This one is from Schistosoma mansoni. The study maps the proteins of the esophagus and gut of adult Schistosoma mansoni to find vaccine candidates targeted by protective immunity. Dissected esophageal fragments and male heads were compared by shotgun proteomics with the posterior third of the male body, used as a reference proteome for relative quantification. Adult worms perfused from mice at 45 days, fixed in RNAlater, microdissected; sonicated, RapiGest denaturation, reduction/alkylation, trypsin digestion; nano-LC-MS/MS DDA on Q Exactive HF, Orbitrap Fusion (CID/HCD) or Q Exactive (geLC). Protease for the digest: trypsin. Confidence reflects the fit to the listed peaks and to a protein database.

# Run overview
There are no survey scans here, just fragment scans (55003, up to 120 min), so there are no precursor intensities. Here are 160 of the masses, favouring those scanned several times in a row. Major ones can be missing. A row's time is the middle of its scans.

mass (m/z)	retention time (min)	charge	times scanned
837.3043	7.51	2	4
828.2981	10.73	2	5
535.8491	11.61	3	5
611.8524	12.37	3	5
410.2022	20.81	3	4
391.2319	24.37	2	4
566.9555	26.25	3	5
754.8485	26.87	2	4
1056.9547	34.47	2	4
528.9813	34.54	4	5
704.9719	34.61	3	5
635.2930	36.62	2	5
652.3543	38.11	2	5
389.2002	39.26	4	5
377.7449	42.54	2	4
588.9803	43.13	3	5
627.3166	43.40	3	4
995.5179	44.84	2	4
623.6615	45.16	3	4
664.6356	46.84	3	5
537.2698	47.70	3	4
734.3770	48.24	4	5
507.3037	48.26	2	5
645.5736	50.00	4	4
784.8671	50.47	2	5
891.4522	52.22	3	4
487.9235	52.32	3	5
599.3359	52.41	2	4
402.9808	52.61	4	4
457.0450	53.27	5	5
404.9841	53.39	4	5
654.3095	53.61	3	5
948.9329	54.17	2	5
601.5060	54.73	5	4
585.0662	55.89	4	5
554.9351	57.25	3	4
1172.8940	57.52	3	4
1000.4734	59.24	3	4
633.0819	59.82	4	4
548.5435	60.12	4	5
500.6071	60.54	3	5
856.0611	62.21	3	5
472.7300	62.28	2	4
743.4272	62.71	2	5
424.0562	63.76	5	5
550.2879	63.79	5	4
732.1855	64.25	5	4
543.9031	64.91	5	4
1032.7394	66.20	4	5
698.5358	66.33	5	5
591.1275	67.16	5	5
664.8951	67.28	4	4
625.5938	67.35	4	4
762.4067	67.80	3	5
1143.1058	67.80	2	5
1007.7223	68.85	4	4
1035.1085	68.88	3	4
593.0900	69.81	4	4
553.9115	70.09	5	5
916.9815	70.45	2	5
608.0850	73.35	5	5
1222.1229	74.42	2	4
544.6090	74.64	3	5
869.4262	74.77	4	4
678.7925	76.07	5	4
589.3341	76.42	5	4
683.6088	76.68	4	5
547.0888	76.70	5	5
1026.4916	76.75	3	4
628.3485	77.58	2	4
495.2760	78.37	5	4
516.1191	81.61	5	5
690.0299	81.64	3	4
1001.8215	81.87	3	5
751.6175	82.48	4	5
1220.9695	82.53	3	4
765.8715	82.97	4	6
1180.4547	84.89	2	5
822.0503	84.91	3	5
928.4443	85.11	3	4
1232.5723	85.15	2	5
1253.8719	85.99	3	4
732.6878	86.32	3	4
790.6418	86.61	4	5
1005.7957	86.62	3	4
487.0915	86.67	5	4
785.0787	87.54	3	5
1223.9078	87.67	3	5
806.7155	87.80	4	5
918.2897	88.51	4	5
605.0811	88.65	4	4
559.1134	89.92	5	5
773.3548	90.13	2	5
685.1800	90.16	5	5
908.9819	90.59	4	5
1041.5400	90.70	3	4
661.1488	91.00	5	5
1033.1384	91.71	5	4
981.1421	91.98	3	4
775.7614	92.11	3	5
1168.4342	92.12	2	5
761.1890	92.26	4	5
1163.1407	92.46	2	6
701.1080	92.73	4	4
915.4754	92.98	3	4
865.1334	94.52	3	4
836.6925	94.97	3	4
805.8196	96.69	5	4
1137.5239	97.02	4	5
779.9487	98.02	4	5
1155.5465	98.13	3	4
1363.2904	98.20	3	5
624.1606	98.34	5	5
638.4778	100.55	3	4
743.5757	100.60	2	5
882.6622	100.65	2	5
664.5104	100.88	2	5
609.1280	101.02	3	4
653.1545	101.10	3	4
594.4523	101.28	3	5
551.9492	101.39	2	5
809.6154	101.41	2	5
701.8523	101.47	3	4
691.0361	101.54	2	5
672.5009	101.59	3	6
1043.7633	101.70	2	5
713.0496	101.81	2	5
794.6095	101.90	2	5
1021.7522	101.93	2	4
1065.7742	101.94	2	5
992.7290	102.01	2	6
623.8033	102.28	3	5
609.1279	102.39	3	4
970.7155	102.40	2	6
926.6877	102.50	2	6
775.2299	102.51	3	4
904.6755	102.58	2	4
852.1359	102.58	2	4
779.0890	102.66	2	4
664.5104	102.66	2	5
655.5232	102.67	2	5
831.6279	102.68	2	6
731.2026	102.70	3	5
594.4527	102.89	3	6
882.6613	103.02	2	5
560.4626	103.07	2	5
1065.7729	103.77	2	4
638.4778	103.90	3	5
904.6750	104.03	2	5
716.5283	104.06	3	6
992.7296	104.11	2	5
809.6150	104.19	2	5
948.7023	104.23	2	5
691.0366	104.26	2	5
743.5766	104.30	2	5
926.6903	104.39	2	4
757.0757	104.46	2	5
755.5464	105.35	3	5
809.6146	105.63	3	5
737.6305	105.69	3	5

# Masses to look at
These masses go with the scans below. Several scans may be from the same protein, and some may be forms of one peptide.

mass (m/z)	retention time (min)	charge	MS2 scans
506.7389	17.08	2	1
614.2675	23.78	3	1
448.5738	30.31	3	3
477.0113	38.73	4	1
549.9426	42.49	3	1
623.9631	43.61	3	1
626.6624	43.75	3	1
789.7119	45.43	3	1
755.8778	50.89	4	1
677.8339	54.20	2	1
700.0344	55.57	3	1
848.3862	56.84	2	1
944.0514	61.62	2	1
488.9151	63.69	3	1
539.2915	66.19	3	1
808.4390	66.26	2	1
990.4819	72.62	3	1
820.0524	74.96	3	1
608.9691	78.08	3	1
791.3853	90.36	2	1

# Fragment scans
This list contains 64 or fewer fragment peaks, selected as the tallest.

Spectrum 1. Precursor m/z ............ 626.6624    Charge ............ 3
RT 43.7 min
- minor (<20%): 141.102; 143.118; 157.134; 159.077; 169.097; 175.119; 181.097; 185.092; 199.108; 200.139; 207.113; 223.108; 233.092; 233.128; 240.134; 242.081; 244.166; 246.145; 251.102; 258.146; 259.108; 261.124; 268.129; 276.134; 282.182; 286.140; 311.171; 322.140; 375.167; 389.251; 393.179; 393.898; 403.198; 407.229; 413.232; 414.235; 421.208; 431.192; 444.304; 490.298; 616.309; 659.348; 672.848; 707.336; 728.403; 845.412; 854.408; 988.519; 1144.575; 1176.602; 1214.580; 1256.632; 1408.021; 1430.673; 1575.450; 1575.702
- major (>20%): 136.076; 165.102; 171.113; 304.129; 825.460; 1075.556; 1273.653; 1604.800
Annotated peaks: [(389.25, "y3 +LRT"), (490.30, "y4 +T"), (728.40, "y6 +TH"), (825.46, "y7 +P"), (413.23, "y7^2+"), (988.52, "y8 +Y"), (1075.56, "y9 +S"), (1176.60, "y10 +T"), (1273.65, "y11 +P"), (171.11, "b2 +VA"), (421.21, "b4 +YS"), (1256.63, "y11-NH3"), (403.20, "b4-H2O"), (143.12, "a2"), (159.08, "int SA"), (181.10, "int PT-H2O"), (199.11, "int PT"), (223.11, "int YS-CO"), (233.09, "int YS-H2O"), (233.13, "int YP-CO"), (251.10, "int YS"), (261.12, "int YP"), (268.13, "int PTS-H2O"), (282.18, "int AIP"), (286.14, "int PTS"), (304.13, "int AYS-H2O"), (322.14, "int AYS"), (393.18, "int AYSA"), (136.08, "immonium Y")]
Rank 1: VAYSAIPTSYPTHTLRT, probability 95%

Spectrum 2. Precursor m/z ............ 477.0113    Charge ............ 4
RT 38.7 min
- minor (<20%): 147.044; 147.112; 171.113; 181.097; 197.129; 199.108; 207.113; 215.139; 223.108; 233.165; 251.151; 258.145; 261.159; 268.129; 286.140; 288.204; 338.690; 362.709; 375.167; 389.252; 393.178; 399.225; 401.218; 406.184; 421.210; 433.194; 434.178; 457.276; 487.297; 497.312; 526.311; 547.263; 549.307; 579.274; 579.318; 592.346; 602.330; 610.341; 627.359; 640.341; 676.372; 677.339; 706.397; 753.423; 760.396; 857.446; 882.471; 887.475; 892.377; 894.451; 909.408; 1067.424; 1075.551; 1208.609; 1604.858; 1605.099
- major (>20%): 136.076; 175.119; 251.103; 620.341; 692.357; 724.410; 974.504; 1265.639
Annotated peaks: [(175.12, "y1 +R"), (288.20, "y2 +L"), (389.25, "y3 +T"), (526.31, "y4 +H"), (627.36, "y5 +T"), (724.41, "y6 +P"), (362.71, "y6^2+"), (887.48, "y7 +Y"), (974.50, "y8 +S"), (1075.55, "y9 +T"), (549.31, "b5"), (620.34, "b6 +A"), (706.40, "y6-H2O"), (602.33, "b6-H2O"), (857.45, "b16-NH3^2+"), (592.35, "a6"), (171.11, "int VA"), (181.10, "int PT-H2O"), (197.13, "int TL-H2O"), (199.11, "int PT"), (215.14, "int TL"), (223.11, "int YS-CO"), (251.10, "int YS"), (268.13, "int PTS-H2O"), (286.14, "int PTS"), (393.18, "int AYSA"), (399.23, "int IPTS"), (421.21, "int VAYS"), (136.08, "immonium Y")]
Rank 1: KVAYSAIPTSYPTHTLR, probability 99%

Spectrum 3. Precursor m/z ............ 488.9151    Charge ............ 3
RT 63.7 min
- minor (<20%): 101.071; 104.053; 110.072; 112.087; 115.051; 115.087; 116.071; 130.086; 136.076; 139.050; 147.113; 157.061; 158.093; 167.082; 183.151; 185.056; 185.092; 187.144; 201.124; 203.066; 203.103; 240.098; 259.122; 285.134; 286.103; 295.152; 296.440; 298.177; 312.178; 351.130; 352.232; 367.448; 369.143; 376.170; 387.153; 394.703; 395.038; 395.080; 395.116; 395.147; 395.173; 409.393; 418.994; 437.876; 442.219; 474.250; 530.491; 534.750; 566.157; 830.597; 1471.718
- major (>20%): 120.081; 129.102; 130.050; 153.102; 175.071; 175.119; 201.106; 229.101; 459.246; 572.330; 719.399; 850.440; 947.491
Annotated peaks: [(175.12, "y1 +R"), (312.18, "y2 +H"), (459.25, "y3 +F"), (572.33, "y4 +I"), (719.40, "y5 +F"), (850.44, "y6 +M"), (947.49, "y7 +P"), (474.25, "y7^2+"), (203.07, "b2 +DS"), (158.09, "y1-NH3"), (295.15, "y2-NH3"), (442.22, "y3-NH3"), (185.06, "b2-H2O"), (286.10, "b3-H2O"), (387.15, "b4-H2O"), (175.07, "a2"), (185.09, "int TT-H2O"), (201.11, "int PM-CO"), (203.10, "int TT"), (229.10, "int PM"), (285.13, "int FH"), (376.17, "int PMF"), (104.05, "immonium M"), (110.07, "immonium H"), (112.09, "immonium R-NH3"), (120.08, "immonium F")]
Rank 1: DSTTIPMFIFHR, probability 99%

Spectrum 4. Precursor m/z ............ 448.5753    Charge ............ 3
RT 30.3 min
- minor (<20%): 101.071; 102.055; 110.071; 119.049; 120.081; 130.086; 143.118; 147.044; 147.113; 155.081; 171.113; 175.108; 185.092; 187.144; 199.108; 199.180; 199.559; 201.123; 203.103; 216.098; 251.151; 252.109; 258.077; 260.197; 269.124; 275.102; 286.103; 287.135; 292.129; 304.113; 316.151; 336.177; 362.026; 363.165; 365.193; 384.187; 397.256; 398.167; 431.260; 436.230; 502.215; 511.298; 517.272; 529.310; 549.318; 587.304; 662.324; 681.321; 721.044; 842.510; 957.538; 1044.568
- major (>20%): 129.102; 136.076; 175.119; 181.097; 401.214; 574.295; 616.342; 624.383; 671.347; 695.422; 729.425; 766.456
Annotated peaks: [(175.12, "y1 +R"), (401.21, "y3 +PE"), (529.31, "y4 +K"), (616.34, "y5 +S"), (729.43, "y6 +L"), (842.51, "y7 +L"), (957.54, "y8 +D"), (1044.57, "y9 +S"), (199.11, "b2 +PT"), (502.22, "b5 +TSD"), (287.14, "y2-NH3"), (384.19, "y3-NH3"), (511.30, "y4-H2O"), (181.10, "b2-H2O"), (171.11, "a2"), (286.10, "int TSD-H2O"), (304.11, "int TSD"), (316.15, "int SDL"), (102.06, "immonium E")]
Rank 1: PTTSDLLSKPER, probability 99%
Likely interfering peptide: YQASQAALNHLK/3 at m/z 448.57, with y1 147.11, y2 260.20, b2 292.13, b3 363.17, y3 397.26, y5 624.38, y6 695.42, y7 766.46

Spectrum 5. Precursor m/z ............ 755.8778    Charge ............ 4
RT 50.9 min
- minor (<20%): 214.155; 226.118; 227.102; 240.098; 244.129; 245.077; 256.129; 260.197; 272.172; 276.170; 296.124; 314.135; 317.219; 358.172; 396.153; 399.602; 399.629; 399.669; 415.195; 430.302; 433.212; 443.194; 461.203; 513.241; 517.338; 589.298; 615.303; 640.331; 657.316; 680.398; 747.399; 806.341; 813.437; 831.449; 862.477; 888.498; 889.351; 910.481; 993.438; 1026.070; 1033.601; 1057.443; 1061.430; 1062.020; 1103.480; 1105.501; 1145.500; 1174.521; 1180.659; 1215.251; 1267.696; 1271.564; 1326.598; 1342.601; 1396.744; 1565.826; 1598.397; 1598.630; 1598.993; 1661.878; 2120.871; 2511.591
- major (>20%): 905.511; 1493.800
Annotated peaks: [(260.20, "y2 +LK"), (317.22, "y3 +G"), (430.30, "y4 +L"), (517.34, "y5 +S"), (680.40, "y6 +Y"), (905.51, "y8 +PQ"), (1033.60, "y9 +K"), (1180.66, "y10 +F"), (1267.70, "y11 +S"), (1396.74, "y12 +E"), (1493.80, "y13 +P"), (747.40, "y13^2+"), (1661.88, "y15 +PA"), (831.45, "y15^2+"), (358.17, "b4"), (240.10, "b3-NH3"), (226.12, "int PQ"), (227.10, "int PE"), (244.13, "int KD"), (245.08, "int ED"), (276.17, "int FK"), (296.12, "int PES-H2O"), (314.14, "int PES"), (461.20, "int PESF"), (589.30, "int PESFK")]
Rank 1: NAATTEDNAKDDLPAPESFKPQYSLGLK, probability 90%

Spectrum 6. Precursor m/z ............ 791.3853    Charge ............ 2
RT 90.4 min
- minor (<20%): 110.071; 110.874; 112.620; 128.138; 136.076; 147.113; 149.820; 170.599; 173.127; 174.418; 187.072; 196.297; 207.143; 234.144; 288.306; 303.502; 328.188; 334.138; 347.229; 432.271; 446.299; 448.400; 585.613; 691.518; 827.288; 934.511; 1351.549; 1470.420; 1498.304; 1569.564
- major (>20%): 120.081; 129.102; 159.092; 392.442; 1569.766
Annotated peaks: [(147.11, "y1 +K"), (234.14, "y2 +S"), (347.23, "y3 +I"), (446.30, "y4 +V"), (187.07, "b2 +DA"), (334.14, "b3 +F"), (129.10, "y1-H2O"), (328.19, "int VID"), (120.08, "immonium F"), (159.09, "immonium W")]
Rank 1: DAFWEC[Carbamidomethyl]VIDVISK, probability 99%

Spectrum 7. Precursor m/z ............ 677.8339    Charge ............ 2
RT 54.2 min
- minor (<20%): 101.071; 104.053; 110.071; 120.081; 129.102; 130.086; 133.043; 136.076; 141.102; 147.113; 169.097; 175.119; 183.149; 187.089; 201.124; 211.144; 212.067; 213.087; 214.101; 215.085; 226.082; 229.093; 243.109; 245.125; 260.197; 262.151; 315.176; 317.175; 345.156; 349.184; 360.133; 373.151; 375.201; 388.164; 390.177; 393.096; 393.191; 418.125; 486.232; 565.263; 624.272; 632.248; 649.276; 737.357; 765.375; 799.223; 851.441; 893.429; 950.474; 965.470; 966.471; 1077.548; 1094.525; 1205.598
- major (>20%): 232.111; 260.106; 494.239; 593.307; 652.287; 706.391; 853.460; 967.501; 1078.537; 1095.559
Annotated peaks: [(175.12, "y1 +R"), (262.15, "y2 +S"), (393.19, "y3 +M"), (494.24, "y4 +T"), (593.31, "y5 +V"), (706.39, "y6 +L"), (853.46, "y7 +F"), (967.50, "y8 +N"), (1095.56, "y9 +Q"), (260.11, "b2 +C[Carbamidomethyl]V"), (388.16, "b3 +Q"), (649.28, "b5 +NF"), (245.13, "y2-NH3"), (950.47, "y8-NH3"), (1077.55, "y9-H2O"), (1078.54, "y9-NH3"), (632.25, "b5-NH3"), (133.04, "a1"), (232.11, "a2"), (201.12, "int VT"), (243.11, "int QN"), (375.20, "int NFL"), (390.18, "int QNF"), (101.07, "immonium Q"), (104.05, "immonium M"), (120.08, "immonium F")]
Rank 1: C[Carbamidomethyl]VQNFLVTMSR, probability 99%

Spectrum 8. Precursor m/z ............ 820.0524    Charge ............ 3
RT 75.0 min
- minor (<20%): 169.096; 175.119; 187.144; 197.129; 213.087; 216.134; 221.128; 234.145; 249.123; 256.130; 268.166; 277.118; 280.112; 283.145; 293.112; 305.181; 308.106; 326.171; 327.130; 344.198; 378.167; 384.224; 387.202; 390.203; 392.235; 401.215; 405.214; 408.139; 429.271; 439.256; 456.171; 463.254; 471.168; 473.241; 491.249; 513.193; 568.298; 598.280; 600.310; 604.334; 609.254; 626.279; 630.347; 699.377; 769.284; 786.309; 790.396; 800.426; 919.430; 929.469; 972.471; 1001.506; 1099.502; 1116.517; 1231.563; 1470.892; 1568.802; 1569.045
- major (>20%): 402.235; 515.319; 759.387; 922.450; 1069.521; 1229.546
Annotated peaks: [(234.15, "y2 +SK"), (305.18, "y3 +A"), (402.24, "y4 +P"), (515.32, "y5 +L"), (630.35, "y6 +D"), (759.39, "y7 +E"), (922.45, "y8 +Y"), (1069.52, "y9 +F"), (1229.55, "y10 +C[Carbamidomethyl]"), (491.25, "b4"), (604.33, "b5 +L"), (1116.52, "b10"), (216.13, "y2-H2O"), (384.22, "y4-H2O"), (197.13, "b2-H2O"), (344.20, "b3-H2O"), (473.24, "b4-H2O"), (1099.50, "b10-NH3"), (187.14, "a2"), (463.25, "a4"), (169.10, "int PA"), (213.09, "int PD"), (221.13, "int TF-CO"), (249.12, "int TF"), (256.13, "int PAS"), (277.12, "int FE"), (280.11, "int C[Carbamidomethyl]F-CO"), (293.11, "int YE"), (308.11, "int C[Carbamidomethyl]F"), (326.17, "int LPD"), (327.13, "int PDN"), (378.17, "int TFE"), (390.20, "int FEL"), (408.14, "int YED"), (456.17, "int PDNE"), (471.17, "int C[Carbamidomethyl]FY"), (513.19, "int PDNEG"), (626.28, "int PDNEGI")]
Rank 1: LTFELPDNEGIC[Carbamidomethyl]FYEDLPASK, probability 99%

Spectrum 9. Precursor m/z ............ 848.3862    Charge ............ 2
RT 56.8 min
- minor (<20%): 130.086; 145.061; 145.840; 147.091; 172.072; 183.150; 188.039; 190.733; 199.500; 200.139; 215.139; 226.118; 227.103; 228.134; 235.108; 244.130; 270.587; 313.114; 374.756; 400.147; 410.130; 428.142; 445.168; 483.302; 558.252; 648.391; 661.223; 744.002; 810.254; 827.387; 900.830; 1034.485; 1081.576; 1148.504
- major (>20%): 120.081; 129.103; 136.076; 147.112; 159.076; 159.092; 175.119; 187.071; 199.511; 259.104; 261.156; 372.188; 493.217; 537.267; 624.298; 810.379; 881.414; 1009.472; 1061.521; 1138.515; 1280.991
Annotated peaks: [(147.11, "y1 +K"), (261.16, "y2 +N"), (537.27, "y4 +FE"), (624.30, "y5 +S"), (810.38, "y6 +W"), (881.41, "y7 +A"), (1009.47, "y8 +Q"), (1138.52, "y9 +E"), (187.07, "b2 +DA"), (445.17, "b5 +SGN"), (558.25, "b6 +I"), (129.10, "y1-H2O"), (130.09, "y1-NH3"), (244.13, "y2-NH3"), (372.19, "y3-H2O"), (313.11, "b4-H2O"), (428.14, "b5-NH3"), (159.08, "a2"), (145.06, "int SG"), (172.07, "int GN"), (200.14, "int NI-CO"), (228.13, "int NI"), (235.11, "int SF"), (259.10, "int SGN"), (120.08, "immonium F"), (159.09, "immonium W")]
Rank 1: DASGNIEQAWSFENK, probability 99%

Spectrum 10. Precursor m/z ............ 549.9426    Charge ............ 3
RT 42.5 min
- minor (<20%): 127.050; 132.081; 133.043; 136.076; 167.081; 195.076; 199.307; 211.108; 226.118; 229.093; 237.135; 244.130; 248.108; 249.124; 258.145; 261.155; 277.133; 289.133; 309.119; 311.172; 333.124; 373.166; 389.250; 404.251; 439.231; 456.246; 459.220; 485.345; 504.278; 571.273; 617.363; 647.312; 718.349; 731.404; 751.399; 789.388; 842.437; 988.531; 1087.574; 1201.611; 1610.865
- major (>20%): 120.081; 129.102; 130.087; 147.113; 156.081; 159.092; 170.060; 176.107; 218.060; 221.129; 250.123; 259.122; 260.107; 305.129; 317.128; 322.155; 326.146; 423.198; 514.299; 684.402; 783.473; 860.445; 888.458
Annotated peaks: [(147.11, "y1 +K"), (261.16, "y2 +N"), (389.25, "y3 +K"), (504.28, "y4 +D"), (617.36, "y5 +L"), (731.40, "y6 +N"), (860.45, "y7 +E"), (1087.57, "y9 +NL"), (1201.61, "y10 +N"), (129.10, "y1-H2O"), (130.09, "y1-NH3"), (244.13, "y2-NH3"), (842.44, "y7-H2O"), (322.16, "a2"), (326.15, "int PNN"), (439.23, "int PNNL"), (136.08, "immonium Y"), (159.09, "immonium W")]
Rank 1: WYPNNLENLDKNK, probability 99%

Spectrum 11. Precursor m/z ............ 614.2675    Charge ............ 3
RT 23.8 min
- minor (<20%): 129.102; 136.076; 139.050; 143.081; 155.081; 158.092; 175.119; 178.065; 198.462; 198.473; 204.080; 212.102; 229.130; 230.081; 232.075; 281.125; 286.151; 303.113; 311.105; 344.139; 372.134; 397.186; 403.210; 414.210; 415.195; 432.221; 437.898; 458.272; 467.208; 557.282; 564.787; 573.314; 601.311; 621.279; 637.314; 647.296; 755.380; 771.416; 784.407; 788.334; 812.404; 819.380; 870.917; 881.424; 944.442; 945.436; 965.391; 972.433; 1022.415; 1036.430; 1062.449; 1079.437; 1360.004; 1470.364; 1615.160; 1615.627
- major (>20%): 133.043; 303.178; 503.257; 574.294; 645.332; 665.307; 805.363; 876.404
Annotated peaks: [(175.12, "y1 +R"), (303.18, "y2 +Q"), (432.22, "y3 +E"), (503.26, "y4 +A"), (574.29, "y5 +A"), (645.33, "y6 +A"), (805.36, "y7 +C[Carbamidomethyl]"), (965.39, "y8 +C[Carbamidomethyl]"), (1022.42, "y9 +G"), (1079.44, "y10 +G"), (311.11, "b2 +YM[Oxidation]"), (467.21, "b3 +R"), (665.31, "b5 +PT"), (819.38, "b7 +PG"), (876.40, "b8 +G"), (1036.43, "b9 +C[Carbamidomethyl]"), (158.09, "y1-NH3"), (286.15, "y2-NH3"), (414.21, "y3-H2O"), (415.20, "y3-NH3"), (788.33, "y7-NH3"), (403.21, "b3-CH4SO"), (601.31, "b5-CH4SO"), (647.30, "b5-H2O"), (755.38, "b7-CH4SO"), (812.40, "b8-CH4SO"), (972.43, "b9-CH4SO"), (637.31, "a5"), (143.08, "int AA"), (155.08, "int PG"), (204.08, "int C[Carbamidomethyl]A-CO"), (212.10, "int PGG"), (232.08, "int C[Carbamidomethyl]A"), (303.11, "int C[Carbamidomethyl]AA"), (372.13, "int PGGC[Carbamidomethyl]"), (133.04, "immonium C(cam)"), (136.08, "immonium Y")]
Rank 1: YM[Oxidation]RPTPGGC[Carbamidomethyl]C[Carbamidomethyl]AAAEQR, probability 99%

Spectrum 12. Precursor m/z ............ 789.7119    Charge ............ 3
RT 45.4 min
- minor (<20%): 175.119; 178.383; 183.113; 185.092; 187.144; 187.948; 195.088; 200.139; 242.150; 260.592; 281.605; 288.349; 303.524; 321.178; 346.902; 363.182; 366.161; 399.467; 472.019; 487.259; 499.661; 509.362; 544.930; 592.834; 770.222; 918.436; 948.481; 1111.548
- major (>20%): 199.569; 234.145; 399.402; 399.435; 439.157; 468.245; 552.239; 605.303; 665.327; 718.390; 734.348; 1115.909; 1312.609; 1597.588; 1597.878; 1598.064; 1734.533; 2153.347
Annotated peaks: [(234.15, "y2 +SK"), (321.18, "y3 +S"), (468.25, "y4 +F"), (605.30, "y5 +H"), (718.39, "y6 +L"), (948.48, "y8 +ET"), (1111.55, "y9 +Y"), (1312.61, "y11 +SN"), (195.09, "b2 +HG"), (439.16, "b4 +DE"), (552.24, "b5 +I"), (665.33, "b6 +I"), (734.35, "b7-H2O")]
Rank 1: HGDEIISTTTSNYETLHFSSK, probability 99%

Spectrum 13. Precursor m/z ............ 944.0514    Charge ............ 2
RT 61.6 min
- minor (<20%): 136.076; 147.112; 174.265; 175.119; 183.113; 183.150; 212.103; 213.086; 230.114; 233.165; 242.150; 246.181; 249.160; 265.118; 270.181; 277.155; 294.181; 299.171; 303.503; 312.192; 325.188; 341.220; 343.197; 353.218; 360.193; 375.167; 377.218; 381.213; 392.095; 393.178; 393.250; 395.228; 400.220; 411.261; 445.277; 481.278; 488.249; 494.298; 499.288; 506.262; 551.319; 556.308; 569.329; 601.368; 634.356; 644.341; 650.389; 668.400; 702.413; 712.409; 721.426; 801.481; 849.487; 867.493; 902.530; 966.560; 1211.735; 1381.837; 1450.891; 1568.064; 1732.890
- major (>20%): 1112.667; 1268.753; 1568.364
Annotated peaks: [(147.11, "y1 +K"), (246.18, "y2 +V"), (445.28, "y4 +AQ"), (601.37, "y6 +GV"), (702.41, "y7 +T"), (801.48, "y8 +V"), (902.53, "y9 +T"), (1112.67, "y11 +PI"), (1211.74, "y12 +V"), (1268.75, "y13 +G"), (1381.84, "y14 +L"), (277.16, "b2 +IY"), (506.26, "b4 +TQ"), (360.19, "b3-H2O"), (488.25, "b4-H2O"), (249.16, "a2"), (212.10, "int TQ-H2O"), (230.11, "int TQ"), (242.15, "int QL"), (265.12, "int YT"), (270.18, "int LGV"), (294.18, "int PIT-H2O"), (299.17, "int QLG"), (312.19, "int PIT"), (325.19, "int TQL-H2O"), (343.20, "int TQL"), (375.17, "int YTQ-H2O"), (393.18, "int YTQ"), (400.22, "int TQLG"), (411.26, "int VPIT"), (569.33, "int PITVTG"), (136.08, "immonium Y")]
Rank 1: IYTQLGVPITVTGVAQVK, probability 99%

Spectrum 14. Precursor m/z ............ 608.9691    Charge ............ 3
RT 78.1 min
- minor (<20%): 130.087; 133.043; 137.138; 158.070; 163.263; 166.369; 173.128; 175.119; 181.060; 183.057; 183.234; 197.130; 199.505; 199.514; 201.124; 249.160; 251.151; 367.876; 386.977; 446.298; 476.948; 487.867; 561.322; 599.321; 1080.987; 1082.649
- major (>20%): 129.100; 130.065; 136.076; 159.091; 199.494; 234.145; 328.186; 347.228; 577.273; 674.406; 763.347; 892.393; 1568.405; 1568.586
Against scan 6, this peptide measures about 243.13 Da heavier. Recurring here: that scan's y2, y3 and y4. Moved by the same mass: scan 6's b3 to 577.27 (b5 here).
Annotated peaks: [(234.15, "y2 +SK"), (347.23, "y3 +I"), (446.30, "y4 +V"), (561.32, "y5 +D"), (674.41, "y6 +I"), (577.27, "b5"), (763.35, "b6 +W"), (892.39, "b7 +E"), (129.10, "y1-H2O"), (130.09, "y1-NH3"), (328.19, "int VID"), (133.04, "immonium C(cam)"), (159.09, "immonium W")]
Rank 1: SRDAFWEC[Carbamidomethyl]VIDVISK, probability 99%

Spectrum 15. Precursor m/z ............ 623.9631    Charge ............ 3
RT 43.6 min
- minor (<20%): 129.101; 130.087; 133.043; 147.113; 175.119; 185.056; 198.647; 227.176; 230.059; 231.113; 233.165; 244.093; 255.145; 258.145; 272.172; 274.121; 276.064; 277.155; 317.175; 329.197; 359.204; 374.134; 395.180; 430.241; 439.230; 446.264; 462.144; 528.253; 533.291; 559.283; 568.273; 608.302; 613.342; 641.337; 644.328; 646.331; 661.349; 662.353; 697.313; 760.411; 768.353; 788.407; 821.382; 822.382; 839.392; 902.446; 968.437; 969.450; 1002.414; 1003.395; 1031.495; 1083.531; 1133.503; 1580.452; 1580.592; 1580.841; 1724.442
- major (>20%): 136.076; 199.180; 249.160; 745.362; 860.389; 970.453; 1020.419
Annotated peaks: [(175.12, "y1 +R"), (439.23, "y3 +YT"), (568.27, "y4 +E"), (697.31, "y5 +E"), (768.35, "y6 +A"), (839.39, "y7 +A"), (968.44, "y8 +E"), (528.25, "b4"), (641.34, "b5 +L"), (788.41, "b6 +F"), (902.45, "b7 +N"), (1031.50, "b8 +E"), (821.38, "y7-H2O"), (613.34, "a5"), (760.41, "a6"), (136.08, "immonium Y")]
Rank 1: RNEQLFNEAAEEYTR, probability 99%
Likely interfering peptide: YLFC[Carbamidomethyl]QSGIEK/2 at m/z 622.80, with y1 147.11, b2 277.16, y4 446.26, y5 533.29, y6 661.35, b8 969.45

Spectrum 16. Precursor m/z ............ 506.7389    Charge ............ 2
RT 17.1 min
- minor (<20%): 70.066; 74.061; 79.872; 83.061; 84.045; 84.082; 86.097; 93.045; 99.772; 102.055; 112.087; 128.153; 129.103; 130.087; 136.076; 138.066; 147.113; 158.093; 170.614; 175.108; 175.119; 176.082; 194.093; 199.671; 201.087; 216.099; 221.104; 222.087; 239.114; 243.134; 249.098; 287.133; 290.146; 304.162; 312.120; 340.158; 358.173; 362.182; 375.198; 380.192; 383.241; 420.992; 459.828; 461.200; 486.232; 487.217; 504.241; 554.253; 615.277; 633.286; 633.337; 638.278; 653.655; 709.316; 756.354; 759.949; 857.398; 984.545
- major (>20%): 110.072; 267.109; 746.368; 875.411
Annotated peaks: [(175.12, "y1 +R"), (304.16, "y2 +E"), (375.20, "y3 +A"), (504.24, "y4 +E"), (633.29, "y5 +E"), (746.37, "y6 +L"), (875.41, "y7 +E"), (267.11, "b2 +HE"), (380.19, "b3 +L"), (638.28, "b5 +EE"), (709.32, "b6 +A"), (158.09, "y1-NH3"), (287.13, "y2-NH3"), (358.17, "y3-NH3"), (486.23, "y4-H2O"), (487.22, "y4-NH3"), (615.28, "y5-H2O"), (857.40, "y7-H2O"), (249.10, "b2-H2O"), (362.18, "b3-H2O"), (239.11, "a2"), (201.09, "int EA"), (243.13, "int EL"), (84.05, "immonium E-H2O"), (86.10, "immonium L/I"), (102.06, "immonium E"), (110.07, "immonium H"), (112.09, "immonium R-NH3")]
Rank 1: HELEEAER, probability 99%

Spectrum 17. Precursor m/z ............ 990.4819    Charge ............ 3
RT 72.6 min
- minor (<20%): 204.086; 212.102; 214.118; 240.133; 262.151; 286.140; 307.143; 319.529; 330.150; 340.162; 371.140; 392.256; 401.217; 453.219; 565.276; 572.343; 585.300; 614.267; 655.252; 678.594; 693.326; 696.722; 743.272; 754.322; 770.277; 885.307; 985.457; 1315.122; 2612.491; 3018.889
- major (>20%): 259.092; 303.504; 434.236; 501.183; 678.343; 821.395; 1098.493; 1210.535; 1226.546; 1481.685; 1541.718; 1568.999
Annotated peaks: [(262.15, "y2 +SR"), (434.24, "y4 +TA"), (565.28, "y5 +M"), (693.33, "y6 +Q"), (821.40, "y7 +Q"), (1098.49, "y9 +NY"), (1226.55, "y10 +Q"), (286.14, "b3-H2O"), (585.30, "b5-H2O"), (340.16, "int PNQ"), (401.22, "int TWL")]
Rank 1: TTTWLC[Carbamidomethyl]PNQTLLNTVQNYQQMTASR, probability 90%

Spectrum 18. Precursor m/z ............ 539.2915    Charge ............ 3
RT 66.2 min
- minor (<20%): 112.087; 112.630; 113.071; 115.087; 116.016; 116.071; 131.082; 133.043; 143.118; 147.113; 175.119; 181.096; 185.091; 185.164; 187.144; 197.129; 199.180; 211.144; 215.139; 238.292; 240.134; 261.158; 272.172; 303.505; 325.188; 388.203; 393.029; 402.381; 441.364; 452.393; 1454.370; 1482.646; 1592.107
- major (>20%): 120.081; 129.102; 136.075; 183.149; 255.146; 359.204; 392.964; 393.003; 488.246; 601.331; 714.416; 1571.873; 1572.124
Annotated peaks: [(175.12, "y1 +R"), (272.17, "y2 +P"), (359.20, "y3 +S"), (488.25, "y4 +E"), (601.33, "y5 +I"), (714.42, "y6 +I"), (255.15, "y2-NH3"), (325.19, "int PLN"), (112.09, "immonium R-NH3")]
Rank 1: MPLNTMTLIIESPR, probability 90%

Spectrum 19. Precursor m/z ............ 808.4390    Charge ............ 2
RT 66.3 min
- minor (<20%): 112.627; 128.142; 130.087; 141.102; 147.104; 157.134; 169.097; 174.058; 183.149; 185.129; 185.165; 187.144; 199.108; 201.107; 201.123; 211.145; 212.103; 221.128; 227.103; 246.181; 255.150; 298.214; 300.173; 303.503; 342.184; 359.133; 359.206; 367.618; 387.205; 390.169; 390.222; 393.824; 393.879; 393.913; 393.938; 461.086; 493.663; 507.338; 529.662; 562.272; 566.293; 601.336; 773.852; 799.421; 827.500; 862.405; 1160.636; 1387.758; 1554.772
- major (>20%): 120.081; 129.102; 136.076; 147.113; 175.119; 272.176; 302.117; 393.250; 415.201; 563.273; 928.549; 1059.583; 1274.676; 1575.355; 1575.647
Same neutral mass as scan 18, in a different charge state and at about the same time. Recurring here: that scan's y1, y2, y3 and y5.
Annotated peaks: [(175.12, "y1 +R"), (272.18, "y2 +P"), (359.21, "y3 +S"), (601.34, "y5 +IE"), (827.50, "y7 +LI"), (928.55, "y8 +T"), (1059.58, "y9 +M"), (1160.64, "y10 +T"), (1274.68, "y11 +N"), (1387.76, "y12 +L"), (342.18, "b3 +MPL"), (255.15, "y2-NH3"), (201.11, "a2"), (799.42, "precursor-H2O^2+")]
Rank 1: MPLNTMTLIIESPR, probability 90%

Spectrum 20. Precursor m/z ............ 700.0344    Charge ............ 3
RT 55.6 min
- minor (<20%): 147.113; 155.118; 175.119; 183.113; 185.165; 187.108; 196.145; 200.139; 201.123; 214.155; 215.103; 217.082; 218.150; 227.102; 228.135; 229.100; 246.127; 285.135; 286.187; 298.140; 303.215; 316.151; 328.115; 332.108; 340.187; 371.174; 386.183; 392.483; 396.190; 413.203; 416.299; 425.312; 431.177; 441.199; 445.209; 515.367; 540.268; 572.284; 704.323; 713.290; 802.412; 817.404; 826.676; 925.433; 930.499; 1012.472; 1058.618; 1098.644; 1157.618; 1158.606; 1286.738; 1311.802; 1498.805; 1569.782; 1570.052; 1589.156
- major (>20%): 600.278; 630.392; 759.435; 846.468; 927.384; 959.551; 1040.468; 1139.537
Annotated peaks: [(175.12, "y1 +R"), (303.22, "y2 +K"), (416.30, "y3 +I"), (515.37, "y4 +V"), (630.39, "y5 +D"), (759.44, "y6 +E"), (846.47, "y7 +S"), (959.55, "y8 +I"), (1058.62, "y9 +V"), (1286.74, "y11 +DI"), (1498.81, "y13 +PD"), (215.10, "b2 +DV"), (316.15, "b3 +T"), (600.28, "b5 +FH"), (927.38, "b8 +PDD"), (1040.47, "b9 +I"), (1139.54, "b10 +V"), (286.19, "y2-NH3"), (200.14, "y3-NH3^2+"), (298.14, "b3-H2O"), (445.21, "b4-H2O"), (187.11, "a2"), (572.28, "a5"), (1012.47, "a9"), (183.11, "int VT-H2O"), (201.12, "int VT"), (217.08, "int SE"), (285.14, "int FH"), (328.12, "int PDD"), (332.11, "int SED"), (386.18, "int TFH"), (431.18, "int SEDV"), (441.20, "int PDDI"), (540.27, "int PDDIV")]
Rank 1: DVTFHPDDIVISEDVIKR, probability 99%

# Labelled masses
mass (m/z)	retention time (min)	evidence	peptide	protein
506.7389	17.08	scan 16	HELEEAER	MICOS complex subunit MIC19 (A0A3Q0KFK5)
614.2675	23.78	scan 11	YM[Oxidation]RPTPGGC[Carbamidomethyl]C[Carbamidomethyl]AAAEQR	MICOS complex subunit MIC19 (A0A3Q0KFK5)
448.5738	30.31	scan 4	PTTSDLLSKPER	Cytochrome c oxidase assembly factor 6 homolog (A0A3Q0KLZ7)
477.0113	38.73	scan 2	KVAYSAIPTSYPTHTLR	Putative cop-coated vesicle membrane protein P24 (Emp24/gp25l family) (G4V867)
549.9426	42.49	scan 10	WYPNNLENLDKNK	Smp_200530 (G4VAQ7)
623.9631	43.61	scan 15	RNEQLFNEAAEEYTR	MICOS complex subunit MIC19 (A0A3Q0KFK5)
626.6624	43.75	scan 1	VAYSAIPTSYPTHTLRT	Putative cop-coated vesicle membrane protein P24 (Emp24/gp25l family) (G4V867)
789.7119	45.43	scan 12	HGDEIISTTTSNYETLHFSSK	Pre-mRNA-processing-splicing factor 8 (A0A5K4F5C0)
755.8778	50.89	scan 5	NAATTEDNAKDDLPAPESFKPQYSLGLK	MICOS complex subunit MIC19 (A0A3Q0KFK5)
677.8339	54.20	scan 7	C[Carbamidomethyl]VQNFLVTMSR	MICOS complex subunit MIC19 (A0A3Q0KFK5)
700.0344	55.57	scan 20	DVTFHPDDIVISEDVIKR	MICOS complex subunit MIC19 (A0A3Q0KFK5)
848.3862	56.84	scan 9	DASGNIEQAWSFENK	HECT-type E3 ubiquitin transferase (G4VLH9)
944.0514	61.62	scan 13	IYTQLGVPITVTGVAQVK	Putative flotillin-1 (A0A3Q0KCQ0)
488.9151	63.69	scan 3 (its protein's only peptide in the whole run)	DSTTIPMFIFHR	Prolyl endopeptidase (A0A5K4F119) (rests on one peptide)
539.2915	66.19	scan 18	MPLNTMTLIIESPR	Putative flotillin-1 (A0A3Q0KCQ0)
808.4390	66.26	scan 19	MPLNTMTLIIESPR	Putative flotillin-1 (A0A3Q0KCQ0)
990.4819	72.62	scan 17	TTTWLC[Carbamidomethyl]PNQTLLNTVQNYQQMTASR	HECT-type E3 ubiquitin transferase (G4VLH9)
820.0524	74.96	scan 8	LTFELPDNEGIC[Carbamidomethyl]FYEDLPASK	Putative cop-coated vesicle membrane protein P24 (Emp24/gp25l family) (G4V867)
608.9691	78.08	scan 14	SRDAFWEC[Carbamidomethyl]VIDVISK	Cytochrome c oxidase assembly factor 6 homolog (A0A3Q0KLZ7)
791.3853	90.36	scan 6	DAFWEC[Carbamidomethyl]VIDVISK	Cytochrome c oxidase assembly factor 6 homolog (A0A3Q0KLZ7)

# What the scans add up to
- Scans 1, 2 and 8: 3 peptides of Putative cop-coated vesicle membrane protein P24 (Emp24/gp25l family) (G4V867). These scans cover residues 22-42 and 205-222 of its 222 residues.
- Scans 4, 6 and 14: 3 peptides of Cytochrome c oxidase assembly factor 6 homolog (A0A3Q0KLZ7). These scans cover residues 2-13 and 19-33 of its 91 residues.
- Scans 5, 7, 11, 15, 16 and 20: 6 peptides of MICOS complex subunit MIC19 (A0A3Q0KFK5). These scans cover residues 11-28, 31-66, 78-92, 101-116 and 141-151 of its 157 residues.
- Scans 9 and 17: 2 peptides of HECT-type E3 ubiquitin transferase (G4VLH9). These scans cover residues 305-329 and 443-457 of its 829 residues.
- Scans 13, 18 and 19: 2 peptides of Putative flotillin-1 (A0A3Q0KCQ0). These scans cover residues 44-75 of its 426 residues.